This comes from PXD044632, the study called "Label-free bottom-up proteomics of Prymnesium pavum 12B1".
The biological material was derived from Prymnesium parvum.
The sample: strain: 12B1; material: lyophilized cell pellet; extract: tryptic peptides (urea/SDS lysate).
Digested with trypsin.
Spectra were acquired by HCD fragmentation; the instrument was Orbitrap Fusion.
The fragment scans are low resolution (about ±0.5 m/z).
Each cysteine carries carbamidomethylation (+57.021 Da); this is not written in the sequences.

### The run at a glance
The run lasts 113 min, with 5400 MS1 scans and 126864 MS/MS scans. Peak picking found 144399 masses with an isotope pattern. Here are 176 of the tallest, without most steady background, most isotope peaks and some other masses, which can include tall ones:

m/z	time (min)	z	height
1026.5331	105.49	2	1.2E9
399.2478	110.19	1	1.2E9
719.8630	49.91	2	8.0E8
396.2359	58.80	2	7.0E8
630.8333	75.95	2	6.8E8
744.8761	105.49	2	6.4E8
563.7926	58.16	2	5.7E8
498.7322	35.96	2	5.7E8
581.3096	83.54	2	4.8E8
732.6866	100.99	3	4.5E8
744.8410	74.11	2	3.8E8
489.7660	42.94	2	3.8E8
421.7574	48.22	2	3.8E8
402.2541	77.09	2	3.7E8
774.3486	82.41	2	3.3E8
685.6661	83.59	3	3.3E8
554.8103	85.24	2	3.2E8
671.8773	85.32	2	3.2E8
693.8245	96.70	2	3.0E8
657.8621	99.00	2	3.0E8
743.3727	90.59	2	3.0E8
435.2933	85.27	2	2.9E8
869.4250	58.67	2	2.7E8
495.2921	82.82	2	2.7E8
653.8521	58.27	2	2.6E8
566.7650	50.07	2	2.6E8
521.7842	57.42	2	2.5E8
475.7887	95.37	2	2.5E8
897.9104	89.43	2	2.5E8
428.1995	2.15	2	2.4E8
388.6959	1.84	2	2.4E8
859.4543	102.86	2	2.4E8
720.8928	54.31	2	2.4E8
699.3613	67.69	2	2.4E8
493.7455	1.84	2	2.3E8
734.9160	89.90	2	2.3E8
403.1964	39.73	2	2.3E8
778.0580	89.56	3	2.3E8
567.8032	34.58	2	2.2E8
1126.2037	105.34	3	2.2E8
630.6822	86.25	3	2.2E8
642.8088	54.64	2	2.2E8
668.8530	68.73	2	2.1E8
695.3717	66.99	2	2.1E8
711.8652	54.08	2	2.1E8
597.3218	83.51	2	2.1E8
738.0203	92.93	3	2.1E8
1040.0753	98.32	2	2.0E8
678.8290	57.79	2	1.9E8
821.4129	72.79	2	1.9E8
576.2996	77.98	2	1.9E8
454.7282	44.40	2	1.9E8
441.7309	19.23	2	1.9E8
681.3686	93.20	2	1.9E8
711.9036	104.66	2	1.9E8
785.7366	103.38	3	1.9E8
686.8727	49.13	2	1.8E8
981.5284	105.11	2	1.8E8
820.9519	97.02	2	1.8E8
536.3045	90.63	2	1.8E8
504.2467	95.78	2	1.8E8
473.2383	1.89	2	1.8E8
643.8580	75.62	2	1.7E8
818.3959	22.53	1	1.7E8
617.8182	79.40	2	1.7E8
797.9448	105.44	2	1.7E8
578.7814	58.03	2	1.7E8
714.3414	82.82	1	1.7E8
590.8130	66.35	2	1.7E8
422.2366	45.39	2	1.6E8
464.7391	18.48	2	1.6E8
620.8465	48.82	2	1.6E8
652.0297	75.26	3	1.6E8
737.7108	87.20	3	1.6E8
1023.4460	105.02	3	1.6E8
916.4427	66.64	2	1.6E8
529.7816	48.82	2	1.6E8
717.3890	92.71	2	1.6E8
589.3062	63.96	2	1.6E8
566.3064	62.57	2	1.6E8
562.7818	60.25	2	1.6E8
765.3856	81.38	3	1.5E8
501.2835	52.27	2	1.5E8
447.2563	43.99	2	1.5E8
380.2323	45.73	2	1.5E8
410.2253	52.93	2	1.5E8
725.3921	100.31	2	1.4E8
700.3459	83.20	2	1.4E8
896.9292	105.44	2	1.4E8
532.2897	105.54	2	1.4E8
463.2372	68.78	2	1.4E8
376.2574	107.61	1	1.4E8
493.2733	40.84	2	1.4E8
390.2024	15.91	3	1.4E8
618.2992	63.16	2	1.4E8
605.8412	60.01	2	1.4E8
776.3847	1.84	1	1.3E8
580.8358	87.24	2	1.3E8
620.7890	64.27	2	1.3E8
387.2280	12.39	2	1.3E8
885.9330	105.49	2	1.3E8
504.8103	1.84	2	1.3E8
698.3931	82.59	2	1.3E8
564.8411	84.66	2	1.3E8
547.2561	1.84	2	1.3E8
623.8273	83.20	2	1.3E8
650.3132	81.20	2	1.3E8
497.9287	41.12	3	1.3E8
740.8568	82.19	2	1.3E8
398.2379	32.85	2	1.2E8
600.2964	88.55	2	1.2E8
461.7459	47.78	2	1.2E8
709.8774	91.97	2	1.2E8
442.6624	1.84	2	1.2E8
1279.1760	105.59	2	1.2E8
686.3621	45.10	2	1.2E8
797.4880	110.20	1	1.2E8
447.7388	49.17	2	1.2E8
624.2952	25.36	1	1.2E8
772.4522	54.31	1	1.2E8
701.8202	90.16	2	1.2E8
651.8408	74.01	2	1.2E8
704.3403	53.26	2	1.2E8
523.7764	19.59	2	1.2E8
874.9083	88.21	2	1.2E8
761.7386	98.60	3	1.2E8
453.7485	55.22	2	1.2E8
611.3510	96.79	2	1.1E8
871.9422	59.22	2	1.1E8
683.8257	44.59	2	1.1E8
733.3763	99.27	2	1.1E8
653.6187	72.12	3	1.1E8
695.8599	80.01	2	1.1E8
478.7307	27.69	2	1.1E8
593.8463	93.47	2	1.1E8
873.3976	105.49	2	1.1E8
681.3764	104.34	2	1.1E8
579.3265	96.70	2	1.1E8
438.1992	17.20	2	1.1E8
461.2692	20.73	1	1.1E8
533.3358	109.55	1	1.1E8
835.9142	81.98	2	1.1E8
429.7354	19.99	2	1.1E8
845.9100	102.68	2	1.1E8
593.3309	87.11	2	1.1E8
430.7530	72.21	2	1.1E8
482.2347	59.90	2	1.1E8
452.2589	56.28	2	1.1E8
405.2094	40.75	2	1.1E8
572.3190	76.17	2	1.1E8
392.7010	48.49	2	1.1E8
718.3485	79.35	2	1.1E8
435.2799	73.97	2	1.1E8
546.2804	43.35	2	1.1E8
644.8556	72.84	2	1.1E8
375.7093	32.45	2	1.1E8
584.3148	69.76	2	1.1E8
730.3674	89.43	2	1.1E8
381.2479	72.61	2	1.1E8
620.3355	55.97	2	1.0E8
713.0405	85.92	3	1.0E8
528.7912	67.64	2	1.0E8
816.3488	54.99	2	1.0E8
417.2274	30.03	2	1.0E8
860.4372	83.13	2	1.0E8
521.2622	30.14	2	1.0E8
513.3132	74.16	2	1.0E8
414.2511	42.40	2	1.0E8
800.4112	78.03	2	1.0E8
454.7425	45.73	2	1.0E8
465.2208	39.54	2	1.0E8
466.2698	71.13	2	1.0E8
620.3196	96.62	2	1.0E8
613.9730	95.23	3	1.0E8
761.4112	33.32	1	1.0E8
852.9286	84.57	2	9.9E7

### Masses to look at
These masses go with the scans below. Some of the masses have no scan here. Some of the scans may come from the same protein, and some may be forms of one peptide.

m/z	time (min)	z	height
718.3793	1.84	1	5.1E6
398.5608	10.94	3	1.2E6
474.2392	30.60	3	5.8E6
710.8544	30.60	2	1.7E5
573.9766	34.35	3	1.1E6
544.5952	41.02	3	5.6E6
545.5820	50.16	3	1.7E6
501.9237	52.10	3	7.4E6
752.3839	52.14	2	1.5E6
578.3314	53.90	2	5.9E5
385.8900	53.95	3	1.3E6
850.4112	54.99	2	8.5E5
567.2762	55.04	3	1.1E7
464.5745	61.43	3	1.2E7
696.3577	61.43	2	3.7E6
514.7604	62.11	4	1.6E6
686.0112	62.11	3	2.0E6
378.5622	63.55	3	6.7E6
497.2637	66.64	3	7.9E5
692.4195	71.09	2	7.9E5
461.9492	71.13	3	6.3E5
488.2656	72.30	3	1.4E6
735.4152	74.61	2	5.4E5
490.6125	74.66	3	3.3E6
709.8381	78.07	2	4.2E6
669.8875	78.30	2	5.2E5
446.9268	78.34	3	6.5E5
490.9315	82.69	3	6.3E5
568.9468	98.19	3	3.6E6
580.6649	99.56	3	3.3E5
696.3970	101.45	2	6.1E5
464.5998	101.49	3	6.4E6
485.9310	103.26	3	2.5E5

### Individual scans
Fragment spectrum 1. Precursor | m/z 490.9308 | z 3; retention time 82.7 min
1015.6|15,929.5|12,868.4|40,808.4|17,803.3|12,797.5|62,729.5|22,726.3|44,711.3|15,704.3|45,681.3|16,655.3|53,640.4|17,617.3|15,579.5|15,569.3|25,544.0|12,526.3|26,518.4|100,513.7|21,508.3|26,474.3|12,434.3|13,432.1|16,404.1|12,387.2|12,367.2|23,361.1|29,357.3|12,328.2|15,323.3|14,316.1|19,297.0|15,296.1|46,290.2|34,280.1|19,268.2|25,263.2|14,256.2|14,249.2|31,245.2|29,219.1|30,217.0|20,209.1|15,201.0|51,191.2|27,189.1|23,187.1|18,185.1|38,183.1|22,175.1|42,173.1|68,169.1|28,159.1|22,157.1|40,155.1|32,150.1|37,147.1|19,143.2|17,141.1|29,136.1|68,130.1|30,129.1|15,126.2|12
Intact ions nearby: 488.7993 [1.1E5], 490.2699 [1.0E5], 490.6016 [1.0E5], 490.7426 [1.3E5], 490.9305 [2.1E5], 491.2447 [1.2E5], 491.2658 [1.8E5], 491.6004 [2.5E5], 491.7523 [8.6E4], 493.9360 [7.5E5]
Fragment annotation:
  518.4 y4
  173.1 a2
  797.5 y7
  655.3 y5
  201.0 b2
  296.1 b3-H2O
  726.3 y6
  175.1 y1
  157.1 y1-H2O
  868.4 y8
  290.2 y8(3+)
  508.3 y9(2+)
  367.2 b4-H2O
  579.5 y11(2+)
  1015.6 y9
  328.2 y5(2+)
  544.0 y10(2+)
Assignment: EAIAAFAAAHPVFR - high, 99%

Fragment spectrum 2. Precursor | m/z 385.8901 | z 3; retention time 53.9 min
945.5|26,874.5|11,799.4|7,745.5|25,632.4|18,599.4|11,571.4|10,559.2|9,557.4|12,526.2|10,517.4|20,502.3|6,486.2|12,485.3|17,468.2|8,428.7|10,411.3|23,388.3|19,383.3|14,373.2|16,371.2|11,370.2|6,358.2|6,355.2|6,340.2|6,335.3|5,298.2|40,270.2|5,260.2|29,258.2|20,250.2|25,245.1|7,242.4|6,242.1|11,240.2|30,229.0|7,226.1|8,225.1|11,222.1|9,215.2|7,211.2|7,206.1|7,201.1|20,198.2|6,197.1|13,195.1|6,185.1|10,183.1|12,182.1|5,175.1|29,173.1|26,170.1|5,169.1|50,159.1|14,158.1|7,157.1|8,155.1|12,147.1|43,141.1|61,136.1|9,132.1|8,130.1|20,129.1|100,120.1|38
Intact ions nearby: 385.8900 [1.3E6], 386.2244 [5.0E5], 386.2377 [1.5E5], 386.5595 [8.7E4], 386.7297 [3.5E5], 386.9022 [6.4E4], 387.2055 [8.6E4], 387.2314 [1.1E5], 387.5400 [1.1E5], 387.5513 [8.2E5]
Fragment annotation:
  129.1 y1-H2O
  147.1 y1
  260.2 y2
  945.5 y8
  745.5 y6
  411.3 b4
  517.4 y4
  388.3 y3
  632.4 y5
  373.2 y6(2+)
  183.1 a2
  874.5 y7
  211.2 b2
  370.2 y3-H2O
Assignment: LPAELDEKLK - high, 99%

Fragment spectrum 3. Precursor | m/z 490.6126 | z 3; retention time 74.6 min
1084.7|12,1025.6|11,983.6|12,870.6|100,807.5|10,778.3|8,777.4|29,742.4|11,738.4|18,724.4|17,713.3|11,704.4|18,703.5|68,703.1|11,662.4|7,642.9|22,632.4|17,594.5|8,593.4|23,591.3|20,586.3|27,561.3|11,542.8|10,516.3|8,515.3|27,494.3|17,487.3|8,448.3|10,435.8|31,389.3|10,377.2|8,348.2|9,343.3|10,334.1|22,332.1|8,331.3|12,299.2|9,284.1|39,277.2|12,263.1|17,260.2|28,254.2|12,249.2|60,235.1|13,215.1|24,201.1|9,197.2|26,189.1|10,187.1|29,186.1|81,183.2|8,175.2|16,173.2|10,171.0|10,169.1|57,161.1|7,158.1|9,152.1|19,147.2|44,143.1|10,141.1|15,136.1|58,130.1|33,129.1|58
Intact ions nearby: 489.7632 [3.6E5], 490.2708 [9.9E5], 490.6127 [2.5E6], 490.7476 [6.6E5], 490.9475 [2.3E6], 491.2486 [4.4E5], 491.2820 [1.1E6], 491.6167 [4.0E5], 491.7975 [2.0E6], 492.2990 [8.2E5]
Fragment annotation:
  870.6 y7
  186.1 b2
  129.1 y1-H2O
  169.1 b2-NH3
  147.2 y1
  435.8 y7(2+)
  586.3 y10(2+)
  642.9 y11(2+)
  983.6 y8
  1084.7 y9
  389.3 y3
  542.8 y9(2+)
  299.2 b3
  158.1 a2
  487.3 b5
  662.4 b12(2+)
Assignment: GQLSTLPLRDLEK - high, 99%

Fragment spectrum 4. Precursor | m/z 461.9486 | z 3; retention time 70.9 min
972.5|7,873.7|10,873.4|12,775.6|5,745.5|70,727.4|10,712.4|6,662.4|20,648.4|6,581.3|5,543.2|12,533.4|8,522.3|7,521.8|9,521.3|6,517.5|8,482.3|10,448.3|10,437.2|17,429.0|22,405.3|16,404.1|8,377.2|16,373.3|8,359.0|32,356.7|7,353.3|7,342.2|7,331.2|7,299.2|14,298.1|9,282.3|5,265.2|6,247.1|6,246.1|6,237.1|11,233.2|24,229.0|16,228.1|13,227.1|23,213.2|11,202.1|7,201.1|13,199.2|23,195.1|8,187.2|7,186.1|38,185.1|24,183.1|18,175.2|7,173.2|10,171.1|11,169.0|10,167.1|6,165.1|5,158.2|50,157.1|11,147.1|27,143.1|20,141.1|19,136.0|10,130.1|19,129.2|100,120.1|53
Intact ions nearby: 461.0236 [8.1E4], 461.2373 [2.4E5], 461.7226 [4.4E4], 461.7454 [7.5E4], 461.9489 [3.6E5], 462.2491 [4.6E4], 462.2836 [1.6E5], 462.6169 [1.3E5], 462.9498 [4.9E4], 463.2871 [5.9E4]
Fragment annotation:
  129.2 y1-H2O
  745.5 y7
  158.2 a2
  186.1 b2
  147.1 y1
  437.2 y8(2+)
  299.2 b3
  543.2 y10(2+)
  873.4 y8
  169.0 b2-NH3
  517.5 y5
  373.3 y7(2+)
  404.1 y4
  972.5 y9
  648.4 y6
  246.1 y2
Assignment: NALLVKPMLGTVK - high, 99%

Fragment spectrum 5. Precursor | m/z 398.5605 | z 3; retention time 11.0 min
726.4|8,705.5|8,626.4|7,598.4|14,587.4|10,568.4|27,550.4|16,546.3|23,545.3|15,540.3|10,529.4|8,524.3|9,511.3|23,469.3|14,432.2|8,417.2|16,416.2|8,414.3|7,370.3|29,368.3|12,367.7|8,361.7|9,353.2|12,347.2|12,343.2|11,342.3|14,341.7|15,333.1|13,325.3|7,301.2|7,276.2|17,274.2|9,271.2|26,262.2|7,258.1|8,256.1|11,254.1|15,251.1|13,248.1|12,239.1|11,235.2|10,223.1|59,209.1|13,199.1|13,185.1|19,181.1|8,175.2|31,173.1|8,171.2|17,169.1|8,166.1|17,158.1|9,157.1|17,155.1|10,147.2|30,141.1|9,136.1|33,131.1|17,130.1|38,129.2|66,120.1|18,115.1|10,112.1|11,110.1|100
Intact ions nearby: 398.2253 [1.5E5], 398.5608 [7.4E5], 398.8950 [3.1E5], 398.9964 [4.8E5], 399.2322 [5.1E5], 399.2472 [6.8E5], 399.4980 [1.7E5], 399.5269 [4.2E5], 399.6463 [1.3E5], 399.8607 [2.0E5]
Fragment annotation:
  110.1 H immonium
  129.2 y1-H2O
  136.1 b2(2+)
  147.2 y1
  370.3 b3
  568.4 b5
  271.2 b2
  417.2 b7(2+)
  342.3 a3
  353.2 b6(2+) or b3-NH3
  248.1 y2
  540.3 y9(2+)
  524.3 b9(2+)
  705.5 b6
  626.4 y5
Assignment: NRVPTHQLTK - high, 99%

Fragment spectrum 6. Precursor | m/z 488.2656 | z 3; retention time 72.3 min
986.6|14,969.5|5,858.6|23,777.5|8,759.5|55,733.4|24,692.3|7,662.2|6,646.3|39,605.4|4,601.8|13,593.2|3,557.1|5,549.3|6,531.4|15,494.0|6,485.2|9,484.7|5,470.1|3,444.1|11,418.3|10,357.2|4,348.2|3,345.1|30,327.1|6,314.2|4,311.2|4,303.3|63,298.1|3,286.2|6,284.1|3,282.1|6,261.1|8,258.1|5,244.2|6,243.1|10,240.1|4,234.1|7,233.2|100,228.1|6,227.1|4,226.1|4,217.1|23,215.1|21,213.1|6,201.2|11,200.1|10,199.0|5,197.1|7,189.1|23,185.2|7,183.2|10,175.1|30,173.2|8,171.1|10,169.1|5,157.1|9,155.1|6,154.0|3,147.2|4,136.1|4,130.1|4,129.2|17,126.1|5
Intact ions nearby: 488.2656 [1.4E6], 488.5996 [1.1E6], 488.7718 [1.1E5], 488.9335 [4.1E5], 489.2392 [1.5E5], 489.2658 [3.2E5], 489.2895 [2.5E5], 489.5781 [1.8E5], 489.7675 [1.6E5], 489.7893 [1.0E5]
Fragment annotation:
  233.2 a2
  303.3 y2
  759.5 y6
  646.3 y5
  175.1 y1
  858.6 y7
  531.4 y4
  986.6 y8
  601.8 y10(2+)
  418.3 y3
  157.1 y1-H2O
  494.0 y8(2+)
  605.4 b5
  348.2 b3
Assignment: FISEQVIDIDKR - high, 99%

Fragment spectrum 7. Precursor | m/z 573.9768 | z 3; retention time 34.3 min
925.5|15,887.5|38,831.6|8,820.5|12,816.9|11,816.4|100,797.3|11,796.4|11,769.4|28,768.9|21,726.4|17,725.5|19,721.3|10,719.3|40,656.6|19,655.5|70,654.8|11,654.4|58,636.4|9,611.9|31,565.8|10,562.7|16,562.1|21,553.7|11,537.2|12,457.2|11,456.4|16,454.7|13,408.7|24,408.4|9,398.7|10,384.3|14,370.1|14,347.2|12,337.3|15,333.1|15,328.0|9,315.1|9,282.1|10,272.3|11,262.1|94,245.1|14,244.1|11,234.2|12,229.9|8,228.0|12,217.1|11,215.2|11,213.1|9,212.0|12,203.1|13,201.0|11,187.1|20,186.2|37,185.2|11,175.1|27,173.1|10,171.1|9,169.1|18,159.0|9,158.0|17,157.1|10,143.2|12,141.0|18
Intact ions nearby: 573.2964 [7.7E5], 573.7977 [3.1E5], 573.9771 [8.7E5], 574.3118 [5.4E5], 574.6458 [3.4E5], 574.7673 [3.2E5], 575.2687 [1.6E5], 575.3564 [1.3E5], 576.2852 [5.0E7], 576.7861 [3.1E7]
Fragment annotation:
  654.4 y6
  175.1 y1
  725.5 y7
  456.4 y4
  384.3 b3
  228.0 b2
  796.4 b8 or y8
  721.3 b7-H2O
  157.1 y1-H2O
  398.7 b8(2+) or y8(2+)
Assignment: VQRPNGSGQAAPTPLAR - high, 99%

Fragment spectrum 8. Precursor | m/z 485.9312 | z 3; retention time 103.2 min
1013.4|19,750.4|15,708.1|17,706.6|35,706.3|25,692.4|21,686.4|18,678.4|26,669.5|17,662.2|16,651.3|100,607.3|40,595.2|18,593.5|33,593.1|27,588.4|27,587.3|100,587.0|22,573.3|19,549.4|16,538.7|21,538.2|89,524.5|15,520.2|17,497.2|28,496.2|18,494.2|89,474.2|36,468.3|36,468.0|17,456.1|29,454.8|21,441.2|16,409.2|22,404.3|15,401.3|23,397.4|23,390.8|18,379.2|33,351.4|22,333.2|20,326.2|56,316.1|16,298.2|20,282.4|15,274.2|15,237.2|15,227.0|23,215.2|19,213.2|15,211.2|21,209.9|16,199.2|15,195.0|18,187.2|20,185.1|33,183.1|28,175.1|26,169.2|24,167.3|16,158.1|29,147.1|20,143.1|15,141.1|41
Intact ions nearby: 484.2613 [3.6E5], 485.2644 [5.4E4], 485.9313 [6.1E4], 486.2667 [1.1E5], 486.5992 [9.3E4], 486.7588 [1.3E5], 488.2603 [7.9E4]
Fragment annotation:
  651.3 y5
  538.2 y4
  326.2 y5(2+)
  607.3 b6
  474.2 b5-H2O
  379.2 b4
  183.1 a2
  175.1 y1
  706.3 b7
  409.2 y3
  211.2 b2
  520.2 y4-H2O
  524.5 b10(2+)
  750.4 y6
Assignment: LPPALDVVLEM(+15.99)SR - high, 99%

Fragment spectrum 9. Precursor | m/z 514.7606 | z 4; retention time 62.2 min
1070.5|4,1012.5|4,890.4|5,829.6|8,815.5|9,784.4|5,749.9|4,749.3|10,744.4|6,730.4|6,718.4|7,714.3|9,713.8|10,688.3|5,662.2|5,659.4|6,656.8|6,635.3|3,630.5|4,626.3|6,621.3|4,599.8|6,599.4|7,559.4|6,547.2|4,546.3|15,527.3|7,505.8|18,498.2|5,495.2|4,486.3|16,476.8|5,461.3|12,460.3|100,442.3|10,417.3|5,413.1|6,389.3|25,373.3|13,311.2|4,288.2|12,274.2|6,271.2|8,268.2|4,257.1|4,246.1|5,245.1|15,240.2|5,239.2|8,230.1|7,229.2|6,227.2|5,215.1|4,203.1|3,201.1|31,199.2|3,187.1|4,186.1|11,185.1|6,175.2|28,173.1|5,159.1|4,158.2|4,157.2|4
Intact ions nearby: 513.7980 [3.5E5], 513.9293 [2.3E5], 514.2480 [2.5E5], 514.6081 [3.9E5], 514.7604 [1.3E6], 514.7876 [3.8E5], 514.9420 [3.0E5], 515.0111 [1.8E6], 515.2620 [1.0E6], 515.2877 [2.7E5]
Fragment annotation:
  460.3 y4
  201.1 a2
  175.2 y1
  389.3 y3
  486.3 b4
  461.3 y4 13C
  288.2 y2
  713.8 b13(2+)
  749.3 b14(2+)
  442.3 y4-H2O
  815.5 y8
  656.8 b12(2+)
  559.4 y5
  744.4 y7
  229.2 b2
  476.8 y9(2+)
  688.3 b6
  890.4 b8
  158.2 y1-NH3
  630.5 y6
  621.3 b11(2+)
  157.2 y1-H2O
Assignment: DLKESDSDLTHANAVATIR - high, 99%

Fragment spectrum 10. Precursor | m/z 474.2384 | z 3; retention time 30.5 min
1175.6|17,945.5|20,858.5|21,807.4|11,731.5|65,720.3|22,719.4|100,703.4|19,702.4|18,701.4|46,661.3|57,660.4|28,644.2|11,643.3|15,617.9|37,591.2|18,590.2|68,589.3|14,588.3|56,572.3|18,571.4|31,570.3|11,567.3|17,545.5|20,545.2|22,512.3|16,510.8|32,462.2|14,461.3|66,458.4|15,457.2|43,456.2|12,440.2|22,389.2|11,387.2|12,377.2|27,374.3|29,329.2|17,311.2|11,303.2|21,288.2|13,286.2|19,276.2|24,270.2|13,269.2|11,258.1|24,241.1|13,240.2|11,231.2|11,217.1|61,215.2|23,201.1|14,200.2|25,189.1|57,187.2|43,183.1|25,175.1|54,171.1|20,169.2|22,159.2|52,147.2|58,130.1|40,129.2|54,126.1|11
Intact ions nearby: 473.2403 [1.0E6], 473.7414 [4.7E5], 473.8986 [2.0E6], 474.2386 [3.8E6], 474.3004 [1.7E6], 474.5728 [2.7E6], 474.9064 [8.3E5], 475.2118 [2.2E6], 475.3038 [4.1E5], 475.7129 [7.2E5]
Fragment annotation:
  147.2 y1
  661.3 y12(2+)
  189.1 y3(2+)
  129.2 y1-H2O
  159.2 a2
  187.2 b2
  617.9 y11(2+)
  510.8 y9(2+)
  377.2 y3
  258.1 y2-H2O
  276.2 y2
  440.2 b5-H2O
  169.2 b2-H2O
  567.3 y10(2+)
  270.2 b3-H2O
  288.2 b3
  456.2 b9-H2O(2+)
  807.4 y7
Assignment: VSTLGRPMSDTEK - high, 99%

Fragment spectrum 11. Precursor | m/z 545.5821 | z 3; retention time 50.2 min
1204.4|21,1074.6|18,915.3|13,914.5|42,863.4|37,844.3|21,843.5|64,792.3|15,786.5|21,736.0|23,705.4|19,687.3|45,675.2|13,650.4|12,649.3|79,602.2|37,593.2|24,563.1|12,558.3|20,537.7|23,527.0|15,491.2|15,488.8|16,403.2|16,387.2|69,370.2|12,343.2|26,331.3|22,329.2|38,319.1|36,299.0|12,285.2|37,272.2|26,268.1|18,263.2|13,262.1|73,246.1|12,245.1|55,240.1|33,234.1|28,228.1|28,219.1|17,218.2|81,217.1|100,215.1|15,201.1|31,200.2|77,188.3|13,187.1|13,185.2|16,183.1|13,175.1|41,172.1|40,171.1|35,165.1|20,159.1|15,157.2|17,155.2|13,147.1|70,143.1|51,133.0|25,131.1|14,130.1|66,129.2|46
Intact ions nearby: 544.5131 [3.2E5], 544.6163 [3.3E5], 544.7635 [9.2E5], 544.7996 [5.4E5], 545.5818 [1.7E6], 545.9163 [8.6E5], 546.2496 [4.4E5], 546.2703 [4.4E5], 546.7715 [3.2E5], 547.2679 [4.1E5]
Fragment annotation:
  218.2 y2
  649.3 y6
  200.2 y2-H2O
  262.1 b2
  147.1 y1
  843.5 y8
  245.1 b2-NH3
  129.2 y1-H2O
  687.3 y13(2+)
  914.5 y9
  602.2 y11(2+)
  319.1 b3
  234.1 a2
  537.7 y10(2+)
  331.3 y3
  786.5 y7
  844.3 y8 13C
  1074.6 y10
  792.3 b7
  491.2 y4
  915.3 y9 13C
  650.4 y6 13C
Assignment: FNGLECAGHGTCIAK - high, 99%

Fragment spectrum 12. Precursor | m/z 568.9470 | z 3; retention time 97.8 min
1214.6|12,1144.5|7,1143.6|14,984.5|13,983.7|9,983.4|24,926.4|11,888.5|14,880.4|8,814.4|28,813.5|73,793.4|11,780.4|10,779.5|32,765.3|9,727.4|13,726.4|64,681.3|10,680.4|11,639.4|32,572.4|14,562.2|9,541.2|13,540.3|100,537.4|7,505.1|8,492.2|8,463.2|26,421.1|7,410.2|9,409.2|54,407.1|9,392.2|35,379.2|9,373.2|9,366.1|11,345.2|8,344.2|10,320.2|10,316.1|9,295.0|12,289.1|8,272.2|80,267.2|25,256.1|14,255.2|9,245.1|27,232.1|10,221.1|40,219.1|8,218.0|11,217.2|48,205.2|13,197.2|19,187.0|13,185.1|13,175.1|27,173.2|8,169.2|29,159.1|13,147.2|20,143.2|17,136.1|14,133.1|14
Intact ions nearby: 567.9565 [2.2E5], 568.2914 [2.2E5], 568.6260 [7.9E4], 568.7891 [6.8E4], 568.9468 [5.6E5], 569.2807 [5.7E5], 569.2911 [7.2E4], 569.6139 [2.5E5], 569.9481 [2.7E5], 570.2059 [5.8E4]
Fragment annotation:
  540.3 y4
  272.2 y2
  813.5 y7
  726.4 y6
  409.2 y3
  639.4 y5
  779.5 b7
  169.2 a2
  814.4 y7 13C
  175.1 y1
  463.2 a4
  983.4 y9
  197.2 b2
  572.4 y10(2+)
  1143.6 y10
  727.4 y6 13C
  541.2 y4 13C
  205.2 y3(2+)
  1214.6 y11
  926.4 y8
  320.2 y5(2+)
  344.2 b3
  780.4 b7 13C
  407.1 y7(2+)
  410.2 y3 13C
  492.2 y9(2+)
  1144.5 y10 13C
Assignment: VPFFACGLSSVMHPR - high, 99%

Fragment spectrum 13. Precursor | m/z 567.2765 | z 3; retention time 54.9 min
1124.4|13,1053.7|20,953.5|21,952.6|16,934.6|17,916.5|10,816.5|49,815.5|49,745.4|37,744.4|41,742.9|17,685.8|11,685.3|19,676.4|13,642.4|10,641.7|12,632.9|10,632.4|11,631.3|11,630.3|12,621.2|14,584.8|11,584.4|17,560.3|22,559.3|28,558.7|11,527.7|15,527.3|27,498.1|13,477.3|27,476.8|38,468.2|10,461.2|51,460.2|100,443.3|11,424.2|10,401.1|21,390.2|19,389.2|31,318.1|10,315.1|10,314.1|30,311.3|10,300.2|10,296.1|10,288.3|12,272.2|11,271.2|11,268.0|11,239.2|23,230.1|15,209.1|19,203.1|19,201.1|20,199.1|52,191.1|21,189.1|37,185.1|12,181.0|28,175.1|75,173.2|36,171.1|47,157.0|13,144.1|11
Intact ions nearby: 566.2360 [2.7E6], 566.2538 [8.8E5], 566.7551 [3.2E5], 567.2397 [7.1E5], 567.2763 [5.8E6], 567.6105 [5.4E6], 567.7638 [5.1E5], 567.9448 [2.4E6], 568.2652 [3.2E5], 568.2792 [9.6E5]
Compared with scan 9, this peptide measures about 356.21 Da lighter. The peaks in common include that scan's y2, y3, y4, y5, y6, y7, y8 and y9(2+). Moved by the same mass, divided by the ion's charge: that scan's b11(2+) to 443.3 (b8(2+) here).
Fragment annotation:
  460.2 y4
  175.1 y1
  199.1 b2-H2O
  815.5 y8
  744.4 y7
  476.8 y9(2+)
  189.1 a2
  389.2 y3
  314.1 b3-H2O
  559.3 y5
  401.1 b4-H2O
  1053.7 y10
  685.3 y13(2+)
  742.9 y14(2+)
  952.6 y9
  621.2 b12(2+)
  630.3 y6
  288.3 y2
  443.3 b8(2+)
Assignment: ESDSDLTHANAVATIR - high, 99%

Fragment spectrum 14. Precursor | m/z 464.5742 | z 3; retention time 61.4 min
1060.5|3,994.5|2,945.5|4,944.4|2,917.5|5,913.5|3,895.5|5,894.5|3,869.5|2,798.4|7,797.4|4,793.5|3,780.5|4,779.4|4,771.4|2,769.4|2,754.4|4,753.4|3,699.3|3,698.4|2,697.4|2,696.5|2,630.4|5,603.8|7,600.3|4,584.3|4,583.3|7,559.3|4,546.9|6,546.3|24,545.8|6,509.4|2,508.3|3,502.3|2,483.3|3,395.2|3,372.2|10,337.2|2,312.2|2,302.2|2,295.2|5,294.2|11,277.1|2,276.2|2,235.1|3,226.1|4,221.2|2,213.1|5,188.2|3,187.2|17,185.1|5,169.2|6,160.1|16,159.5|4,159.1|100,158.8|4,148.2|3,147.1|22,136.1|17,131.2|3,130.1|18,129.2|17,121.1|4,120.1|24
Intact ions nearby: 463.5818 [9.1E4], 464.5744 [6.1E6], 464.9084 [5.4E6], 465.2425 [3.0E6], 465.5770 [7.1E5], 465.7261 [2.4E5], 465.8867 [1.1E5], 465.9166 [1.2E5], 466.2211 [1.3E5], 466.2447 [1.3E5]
Fragment annotation:
  159.1 a2
  120.1 F immonium
  546.3 y9(2+)
  147.1 y1
  130.1 y1-NH3
  129.2 y1-H2O
  187.2 b2
  294.2 y2
  169.2 b2-H2O
  779.4 y6
  508.3 y4
  894.5 y7
  395.2 y3
  276.2 y2-H2O
  769.4 b7
  302.2 b3
Assignment: SVDPVDRDITFK - high, 99%

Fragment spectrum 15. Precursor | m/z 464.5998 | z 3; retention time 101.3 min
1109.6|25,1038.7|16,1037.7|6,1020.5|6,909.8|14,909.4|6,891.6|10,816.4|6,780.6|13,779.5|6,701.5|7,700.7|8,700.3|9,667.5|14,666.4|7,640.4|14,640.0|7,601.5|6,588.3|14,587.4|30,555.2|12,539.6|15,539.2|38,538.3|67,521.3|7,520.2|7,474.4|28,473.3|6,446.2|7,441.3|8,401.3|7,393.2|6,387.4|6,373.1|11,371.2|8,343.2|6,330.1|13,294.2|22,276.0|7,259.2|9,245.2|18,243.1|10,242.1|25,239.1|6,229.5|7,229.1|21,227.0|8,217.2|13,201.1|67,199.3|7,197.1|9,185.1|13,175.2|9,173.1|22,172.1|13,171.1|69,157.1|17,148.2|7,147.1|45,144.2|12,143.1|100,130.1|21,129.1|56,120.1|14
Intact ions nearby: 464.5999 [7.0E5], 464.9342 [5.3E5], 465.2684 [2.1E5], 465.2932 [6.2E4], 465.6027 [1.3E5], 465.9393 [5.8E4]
Fragment annotation:
  143.1 a2
  171.1 b2
  538.3 y4
  129.1 y1-H2O
  147.1 y1
  294.2 y2
  120.1 F immonium
  555.2 y9(2+)
  441.3 y3
  521.3 y4-NH3
  520.2 y4-H2O
  666.4 y5
  640.0 y11(2+)
  1037.7 y8
  1020.5 y8-NH3
  779.5 y6
Assignment: IGLAEELKPFFK - high, 99%

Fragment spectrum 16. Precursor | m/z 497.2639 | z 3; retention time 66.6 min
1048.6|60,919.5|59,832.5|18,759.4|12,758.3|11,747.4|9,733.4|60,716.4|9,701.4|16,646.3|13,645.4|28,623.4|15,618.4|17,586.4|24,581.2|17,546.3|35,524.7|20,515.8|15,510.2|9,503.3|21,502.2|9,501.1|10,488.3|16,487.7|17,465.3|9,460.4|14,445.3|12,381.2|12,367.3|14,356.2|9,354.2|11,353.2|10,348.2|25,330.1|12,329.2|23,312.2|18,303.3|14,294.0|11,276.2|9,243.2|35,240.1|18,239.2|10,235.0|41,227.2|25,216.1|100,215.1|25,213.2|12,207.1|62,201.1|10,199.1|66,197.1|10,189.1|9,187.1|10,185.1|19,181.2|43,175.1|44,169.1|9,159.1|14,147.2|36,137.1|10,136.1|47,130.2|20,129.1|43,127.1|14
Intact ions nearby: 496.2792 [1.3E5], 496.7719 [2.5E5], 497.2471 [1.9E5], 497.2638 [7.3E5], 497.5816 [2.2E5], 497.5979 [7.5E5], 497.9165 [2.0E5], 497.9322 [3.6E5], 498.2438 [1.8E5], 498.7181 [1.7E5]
Fragment annotation:
  216.1 b2
  733.4 y6
  1048.6 y9
  919.5 y8
  175.1 y1
  329.2 b3
  503.3 y4
  524.7 y9(2+)
  312.2 b3-NH3
  832.5 y7
  618.4 y5
  581.2 y10(2+)
  460.4 y8(2+)
  303.3 y2
  367.3 y6(2+)
Assignment: SQIIESVDDSLKR - high, 99%

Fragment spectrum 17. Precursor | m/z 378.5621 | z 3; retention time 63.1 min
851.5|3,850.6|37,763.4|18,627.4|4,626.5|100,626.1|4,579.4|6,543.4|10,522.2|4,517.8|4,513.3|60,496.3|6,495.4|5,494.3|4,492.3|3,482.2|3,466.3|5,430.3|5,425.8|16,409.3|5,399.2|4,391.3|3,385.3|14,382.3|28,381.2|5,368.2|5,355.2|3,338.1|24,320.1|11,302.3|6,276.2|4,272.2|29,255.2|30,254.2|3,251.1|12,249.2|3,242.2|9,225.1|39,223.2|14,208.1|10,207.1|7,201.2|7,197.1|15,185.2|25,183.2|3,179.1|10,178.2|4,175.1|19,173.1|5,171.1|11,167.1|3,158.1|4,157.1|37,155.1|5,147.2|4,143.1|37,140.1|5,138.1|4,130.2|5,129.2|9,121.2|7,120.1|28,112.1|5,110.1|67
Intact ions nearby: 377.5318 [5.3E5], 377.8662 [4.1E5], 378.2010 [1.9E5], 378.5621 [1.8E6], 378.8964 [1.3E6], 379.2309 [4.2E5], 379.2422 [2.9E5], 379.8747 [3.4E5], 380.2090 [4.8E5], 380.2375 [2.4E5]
Fragment annotation:
  626.5 y5
  110.1 H immonium
  513.3 y4
  850.6 y7
  157.1 y1-H2O
  143.1 a2
  272.2 y2
  382.3 y6(2+)
  175.1 y1
  763.4 y6
  425.8 y7(2+)
  385.3 y3
  171.1 b2
  496.3 y4-NH3
  495.4 y4-H2O
  517.8 y9(2+)
  627.4 y5 13C
  482.2 y8(2+)
  254.2 y2-H2O
  851.5 y7 13C
Assignment: VALSHLQLPR - high, 99%

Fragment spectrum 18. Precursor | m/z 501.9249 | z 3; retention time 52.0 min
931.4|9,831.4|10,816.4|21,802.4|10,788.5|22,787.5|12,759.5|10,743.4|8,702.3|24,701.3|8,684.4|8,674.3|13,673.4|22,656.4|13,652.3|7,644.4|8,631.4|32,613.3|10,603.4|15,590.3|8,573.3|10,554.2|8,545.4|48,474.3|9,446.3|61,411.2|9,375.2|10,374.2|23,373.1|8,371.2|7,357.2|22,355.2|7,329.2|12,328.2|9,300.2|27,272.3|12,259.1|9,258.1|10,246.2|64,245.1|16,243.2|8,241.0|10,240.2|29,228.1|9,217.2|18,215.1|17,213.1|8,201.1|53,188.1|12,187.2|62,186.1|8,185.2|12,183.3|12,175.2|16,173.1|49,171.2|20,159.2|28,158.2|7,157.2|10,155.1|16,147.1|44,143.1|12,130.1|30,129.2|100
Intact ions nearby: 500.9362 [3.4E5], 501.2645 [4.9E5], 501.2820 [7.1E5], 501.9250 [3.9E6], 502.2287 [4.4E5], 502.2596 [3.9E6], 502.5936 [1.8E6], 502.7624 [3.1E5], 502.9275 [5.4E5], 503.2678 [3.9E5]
Fragment annotation:
  129.2 y1-H2O
  246.2 y2
  446.3 y4
  201.1 b2
  173.1 a2
  545.4 y5
  147.1 y1
  702.3 b6
  673.4 y6
  656.4 y6-NH3
  674.3 y6 13C
  329.2 b3
  802.4 y7
  573.3 b5
  831.4 b7
  931.4 y8
  684.4 b6-H2O
  652.3 y11(2+)
Assignment: AEKPFEEQVAEVK - high, 99%

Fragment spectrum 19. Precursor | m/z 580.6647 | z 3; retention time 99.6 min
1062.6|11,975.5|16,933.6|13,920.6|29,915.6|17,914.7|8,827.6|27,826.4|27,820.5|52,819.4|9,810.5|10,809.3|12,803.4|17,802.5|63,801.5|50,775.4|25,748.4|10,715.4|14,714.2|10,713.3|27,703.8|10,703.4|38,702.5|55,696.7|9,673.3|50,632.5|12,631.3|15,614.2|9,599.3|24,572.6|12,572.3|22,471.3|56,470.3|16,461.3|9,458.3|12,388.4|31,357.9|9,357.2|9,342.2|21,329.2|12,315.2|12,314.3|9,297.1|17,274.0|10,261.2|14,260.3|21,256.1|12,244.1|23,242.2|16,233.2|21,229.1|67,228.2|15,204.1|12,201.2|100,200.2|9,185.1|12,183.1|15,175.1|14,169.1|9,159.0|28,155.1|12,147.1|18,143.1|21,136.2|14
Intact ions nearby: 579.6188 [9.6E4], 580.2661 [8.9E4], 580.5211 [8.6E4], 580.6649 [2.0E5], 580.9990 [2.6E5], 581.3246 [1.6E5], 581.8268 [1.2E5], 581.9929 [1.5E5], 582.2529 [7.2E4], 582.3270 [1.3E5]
Fragment annotation:
  201.2 a2
  229.1 b2
  702.5 y7
  801.5 y8
  388.4 y4
  713.3 b6
  826.4 b7
  599.3 b5
  260.3 y2
  147.1 y1
  242.2 y2-H2O
  470.3 b4 or b8(2+)
  631.3 y6
  329.2 a3
  714.2 b6 13C
  357.2 b3 or b6(2+)
  914.7 y9
Assignment: DLKLENILVAQDGALK - high, 99%

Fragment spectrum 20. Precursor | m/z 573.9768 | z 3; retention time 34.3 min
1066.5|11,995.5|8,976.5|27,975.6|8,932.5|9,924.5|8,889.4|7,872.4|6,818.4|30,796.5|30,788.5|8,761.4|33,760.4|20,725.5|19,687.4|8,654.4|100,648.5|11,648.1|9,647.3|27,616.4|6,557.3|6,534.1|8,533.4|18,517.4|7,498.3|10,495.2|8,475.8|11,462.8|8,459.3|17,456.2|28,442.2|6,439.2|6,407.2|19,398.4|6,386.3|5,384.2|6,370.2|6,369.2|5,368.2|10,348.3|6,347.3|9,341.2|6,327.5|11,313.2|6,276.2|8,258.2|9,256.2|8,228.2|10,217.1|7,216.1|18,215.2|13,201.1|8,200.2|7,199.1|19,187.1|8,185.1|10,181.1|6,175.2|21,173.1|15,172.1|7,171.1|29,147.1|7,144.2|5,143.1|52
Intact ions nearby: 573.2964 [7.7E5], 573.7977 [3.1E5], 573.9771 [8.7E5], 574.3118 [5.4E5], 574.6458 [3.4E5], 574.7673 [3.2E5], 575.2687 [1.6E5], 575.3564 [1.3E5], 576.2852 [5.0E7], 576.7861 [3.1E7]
Same precursor as scan 7 and at about the same time. Recurring here: that scan's b2, b3, y1, y4, y6 and y7.
Fragment annotation:
  654.4 y6
  796.5 y8 or b8
  456.2 y4
  175.2 y1
  725.5 y7
  1066.5 b11
  498.3 b10(2+)
  228.2 b2
  924.5 b9 or y9
  995.5 b10
  439.2 y4-NH3
  384.2 b3
  370.2 b7(2+)
  557.3 y5
  341.2 y3-H2O
Assignment: VQRPNGSGQAAPTPLAR - high, 99%

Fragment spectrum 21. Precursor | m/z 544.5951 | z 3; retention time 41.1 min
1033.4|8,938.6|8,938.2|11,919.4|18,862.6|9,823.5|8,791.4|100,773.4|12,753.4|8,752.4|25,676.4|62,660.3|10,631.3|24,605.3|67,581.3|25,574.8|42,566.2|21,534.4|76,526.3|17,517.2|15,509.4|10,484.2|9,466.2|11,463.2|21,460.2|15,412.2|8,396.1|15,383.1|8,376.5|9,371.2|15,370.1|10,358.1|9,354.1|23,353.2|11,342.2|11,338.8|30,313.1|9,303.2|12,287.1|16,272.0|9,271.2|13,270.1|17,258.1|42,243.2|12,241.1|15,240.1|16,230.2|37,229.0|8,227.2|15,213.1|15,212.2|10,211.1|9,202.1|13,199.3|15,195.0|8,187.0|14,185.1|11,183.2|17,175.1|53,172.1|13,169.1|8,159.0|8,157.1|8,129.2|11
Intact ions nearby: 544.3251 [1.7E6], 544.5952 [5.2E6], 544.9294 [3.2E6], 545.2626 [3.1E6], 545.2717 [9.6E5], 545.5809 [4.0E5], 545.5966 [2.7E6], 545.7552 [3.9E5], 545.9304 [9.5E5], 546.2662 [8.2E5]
Fragment annotation:
  791.4 y7
  534.4 y4
  605.3 y5
  676.4 y6
  175.1 y1
  258.1 b2
  574.8 y11(2+)
  230.2 a2
  338.8 y6(2+)
  581.3 b5-H2O
  752.4 y14(2+) or b7-H2O
  631.3 y12(2+)
  463.2 y3
  919.4 y9
  240.1 b2-H2O
  396.1 y7(2+)
  460.2 y9(2+)
  517.2 y10(2+) or y4-NH3
  371.2 b3
  773.4 y7-H2O
  303.2 y2 or y5(2+)
  353.2 b3-H2O
  484.2 b4
  823.5 b8-H2O
  412.2 b8-H2O(2+)
  1033.4 y10
  157.1 y1-H2O
Assignment: QELLDNGADAAACKR - high, 99%

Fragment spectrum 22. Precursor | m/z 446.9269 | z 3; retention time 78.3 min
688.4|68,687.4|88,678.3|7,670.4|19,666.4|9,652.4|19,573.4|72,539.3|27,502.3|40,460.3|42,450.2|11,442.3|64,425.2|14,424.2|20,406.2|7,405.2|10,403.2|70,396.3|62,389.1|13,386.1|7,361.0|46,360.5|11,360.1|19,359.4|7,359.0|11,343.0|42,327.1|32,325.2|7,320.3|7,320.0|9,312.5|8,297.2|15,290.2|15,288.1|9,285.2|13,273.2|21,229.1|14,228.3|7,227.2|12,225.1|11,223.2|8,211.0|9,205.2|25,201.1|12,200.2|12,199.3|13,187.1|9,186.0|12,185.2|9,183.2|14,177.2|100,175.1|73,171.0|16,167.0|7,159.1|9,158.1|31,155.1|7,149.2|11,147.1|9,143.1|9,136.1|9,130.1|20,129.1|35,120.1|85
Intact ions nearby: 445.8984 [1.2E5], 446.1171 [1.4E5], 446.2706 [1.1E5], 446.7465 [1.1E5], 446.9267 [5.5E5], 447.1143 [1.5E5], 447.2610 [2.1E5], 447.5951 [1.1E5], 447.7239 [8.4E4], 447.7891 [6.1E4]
Fragment annotation:
  687.4 y6
  175.1 y1
  573.4 y5
  403.2 y3
  442.3 b4
  502.3 y4
  327.1 b6(2+) or b3
  539.3 b5
  424.2 b4-H2O
  652.4 b6
  670.4 y6-NH3
  290.2 y2
  386.1 y3-NH3
Assignment: KVVDPINAVLDR - high, 99%

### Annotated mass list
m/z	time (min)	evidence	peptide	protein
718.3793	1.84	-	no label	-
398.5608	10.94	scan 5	NRVPTHQLTK	HIG1 domain-containing protein (A0AB34KCE9)
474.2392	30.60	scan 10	VSTLGRPMSDTEK	Adenosylhomocysteinase (A0AB34J6W0)
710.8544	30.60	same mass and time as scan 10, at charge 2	VSTLGRPMSDTEK	Adenosylhomocysteinase (A0AB34J6W0)
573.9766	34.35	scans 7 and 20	VQRPNGSGQAAPTPLAR	Bromo domain-containing protein (A0AB34IVN7)
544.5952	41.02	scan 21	QELLDNGADAAACKR	Acetyl-CoA carboxylase (A0AB34IBJ9)
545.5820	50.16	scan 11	FNGLECAGHGTCIAK	EGF-like domain-containing protein (A0AB34IZL3)
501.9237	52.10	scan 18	AEKPFEEQVAEVK	Acetyl-CoA carboxylase (A0AB34IBJ9)
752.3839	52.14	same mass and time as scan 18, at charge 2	AEKPFEEQVAEVK	Acetyl-CoA carboxylase (A0AB34IBJ9)
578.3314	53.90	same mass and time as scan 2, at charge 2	LPAELDEKLK	Acetyl-CoA carboxylase (A0AB34IBJ9)
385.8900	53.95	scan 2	LPAELDEKLK	Acetyl-CoA carboxylase (A0AB34IBJ9)
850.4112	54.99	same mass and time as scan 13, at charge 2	ESDSDLTHANAVATIR	Acetyl-CoA carboxylase (A0AB34IBJ9)
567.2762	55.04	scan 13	ESDSDLTHANAVATIR	Acetyl-CoA carboxylase (A0AB34IBJ9)
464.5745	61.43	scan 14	SVDPVDRDITFK	Acetyl-CoA carboxylase (A0AB34IBJ9)
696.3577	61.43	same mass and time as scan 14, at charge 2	SVDPVDRDITFK	Acetyl-CoA carboxylase (A0AB34IBJ9)
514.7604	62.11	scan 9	DLKESDSDLTHANAVATIR	Acetyl-CoA carboxylase (A0AB34IBJ9)
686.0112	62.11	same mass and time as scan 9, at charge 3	DLKESDSDLTHANAVATIR	Acetyl-CoA carboxylase (A0AB34IBJ9)
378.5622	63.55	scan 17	VALSHLQLPR	Acetyl-CoA carboxylase (A0AB34IBJ9)
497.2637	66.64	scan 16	SQIIESVDDSLKR	NADP-dependent oxidoreductase domain-containing protein (A0AB34J1X5)
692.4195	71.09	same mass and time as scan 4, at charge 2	NALLVKPMLGTVK	Uncharacterized protein (A0AB34JB72)
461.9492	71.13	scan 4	NALLVKPMLGTVK	Uncharacterized protein (A0AB34JB72)
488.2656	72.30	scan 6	FISEQVIDIDKR	Aminopeptidase N (A0AB34K2L6)
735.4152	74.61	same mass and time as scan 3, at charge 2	GQLSTLPLRDLEK	Acetyl-CoA carboxylase (A0AB34IBJ9)
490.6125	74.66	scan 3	GQLSTLPLRDLEK	Acetyl-CoA carboxylase (A0AB34IBJ9)
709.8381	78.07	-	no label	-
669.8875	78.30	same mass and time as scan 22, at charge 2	KVVDPINAVLDR	Acetyl-CoA carboxylase (A0AB34IBJ9)
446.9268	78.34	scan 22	KVVDPINAVLDR	Acetyl-CoA carboxylase (A0AB34IBJ9)
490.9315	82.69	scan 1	EAIAAFAAAHPVFR	Diacylglycerol kinase (A0AB34K1C5)
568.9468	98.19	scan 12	VPFFACGLSSVMHPR	coproporphyrinogen oxidase (A0AB34J8I0)
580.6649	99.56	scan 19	DLKLENILVAQDGALK	cGMP-dependent protein kinase (A0AB34J666)
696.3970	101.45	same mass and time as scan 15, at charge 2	IGLAEELKPFFK	Acetyl-CoA carboxylase (A0AB34IBJ9)
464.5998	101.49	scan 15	IGLAEELKPFFK	Acetyl-CoA carboxylase (A0AB34IBJ9)
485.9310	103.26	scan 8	LPPALDVVLEM(+15.99)SR	Acetyl-CoA carboxylase (A0AB34IBJ9)

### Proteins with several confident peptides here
- Scans 2, 3, 8, 9, 13, 14, 15, 17, 18, 21 and 22: 11 peptides of Acetyl-CoA carboxylase (AB1Y20_014521, A0AB34IBJ9). These scans cover residues 625-637, 870-879, 926-937, 991-1000, 1027-1039, 1060-1087, 1599-1610, 1789-1800 and 2106-2124 of its 2184 residues.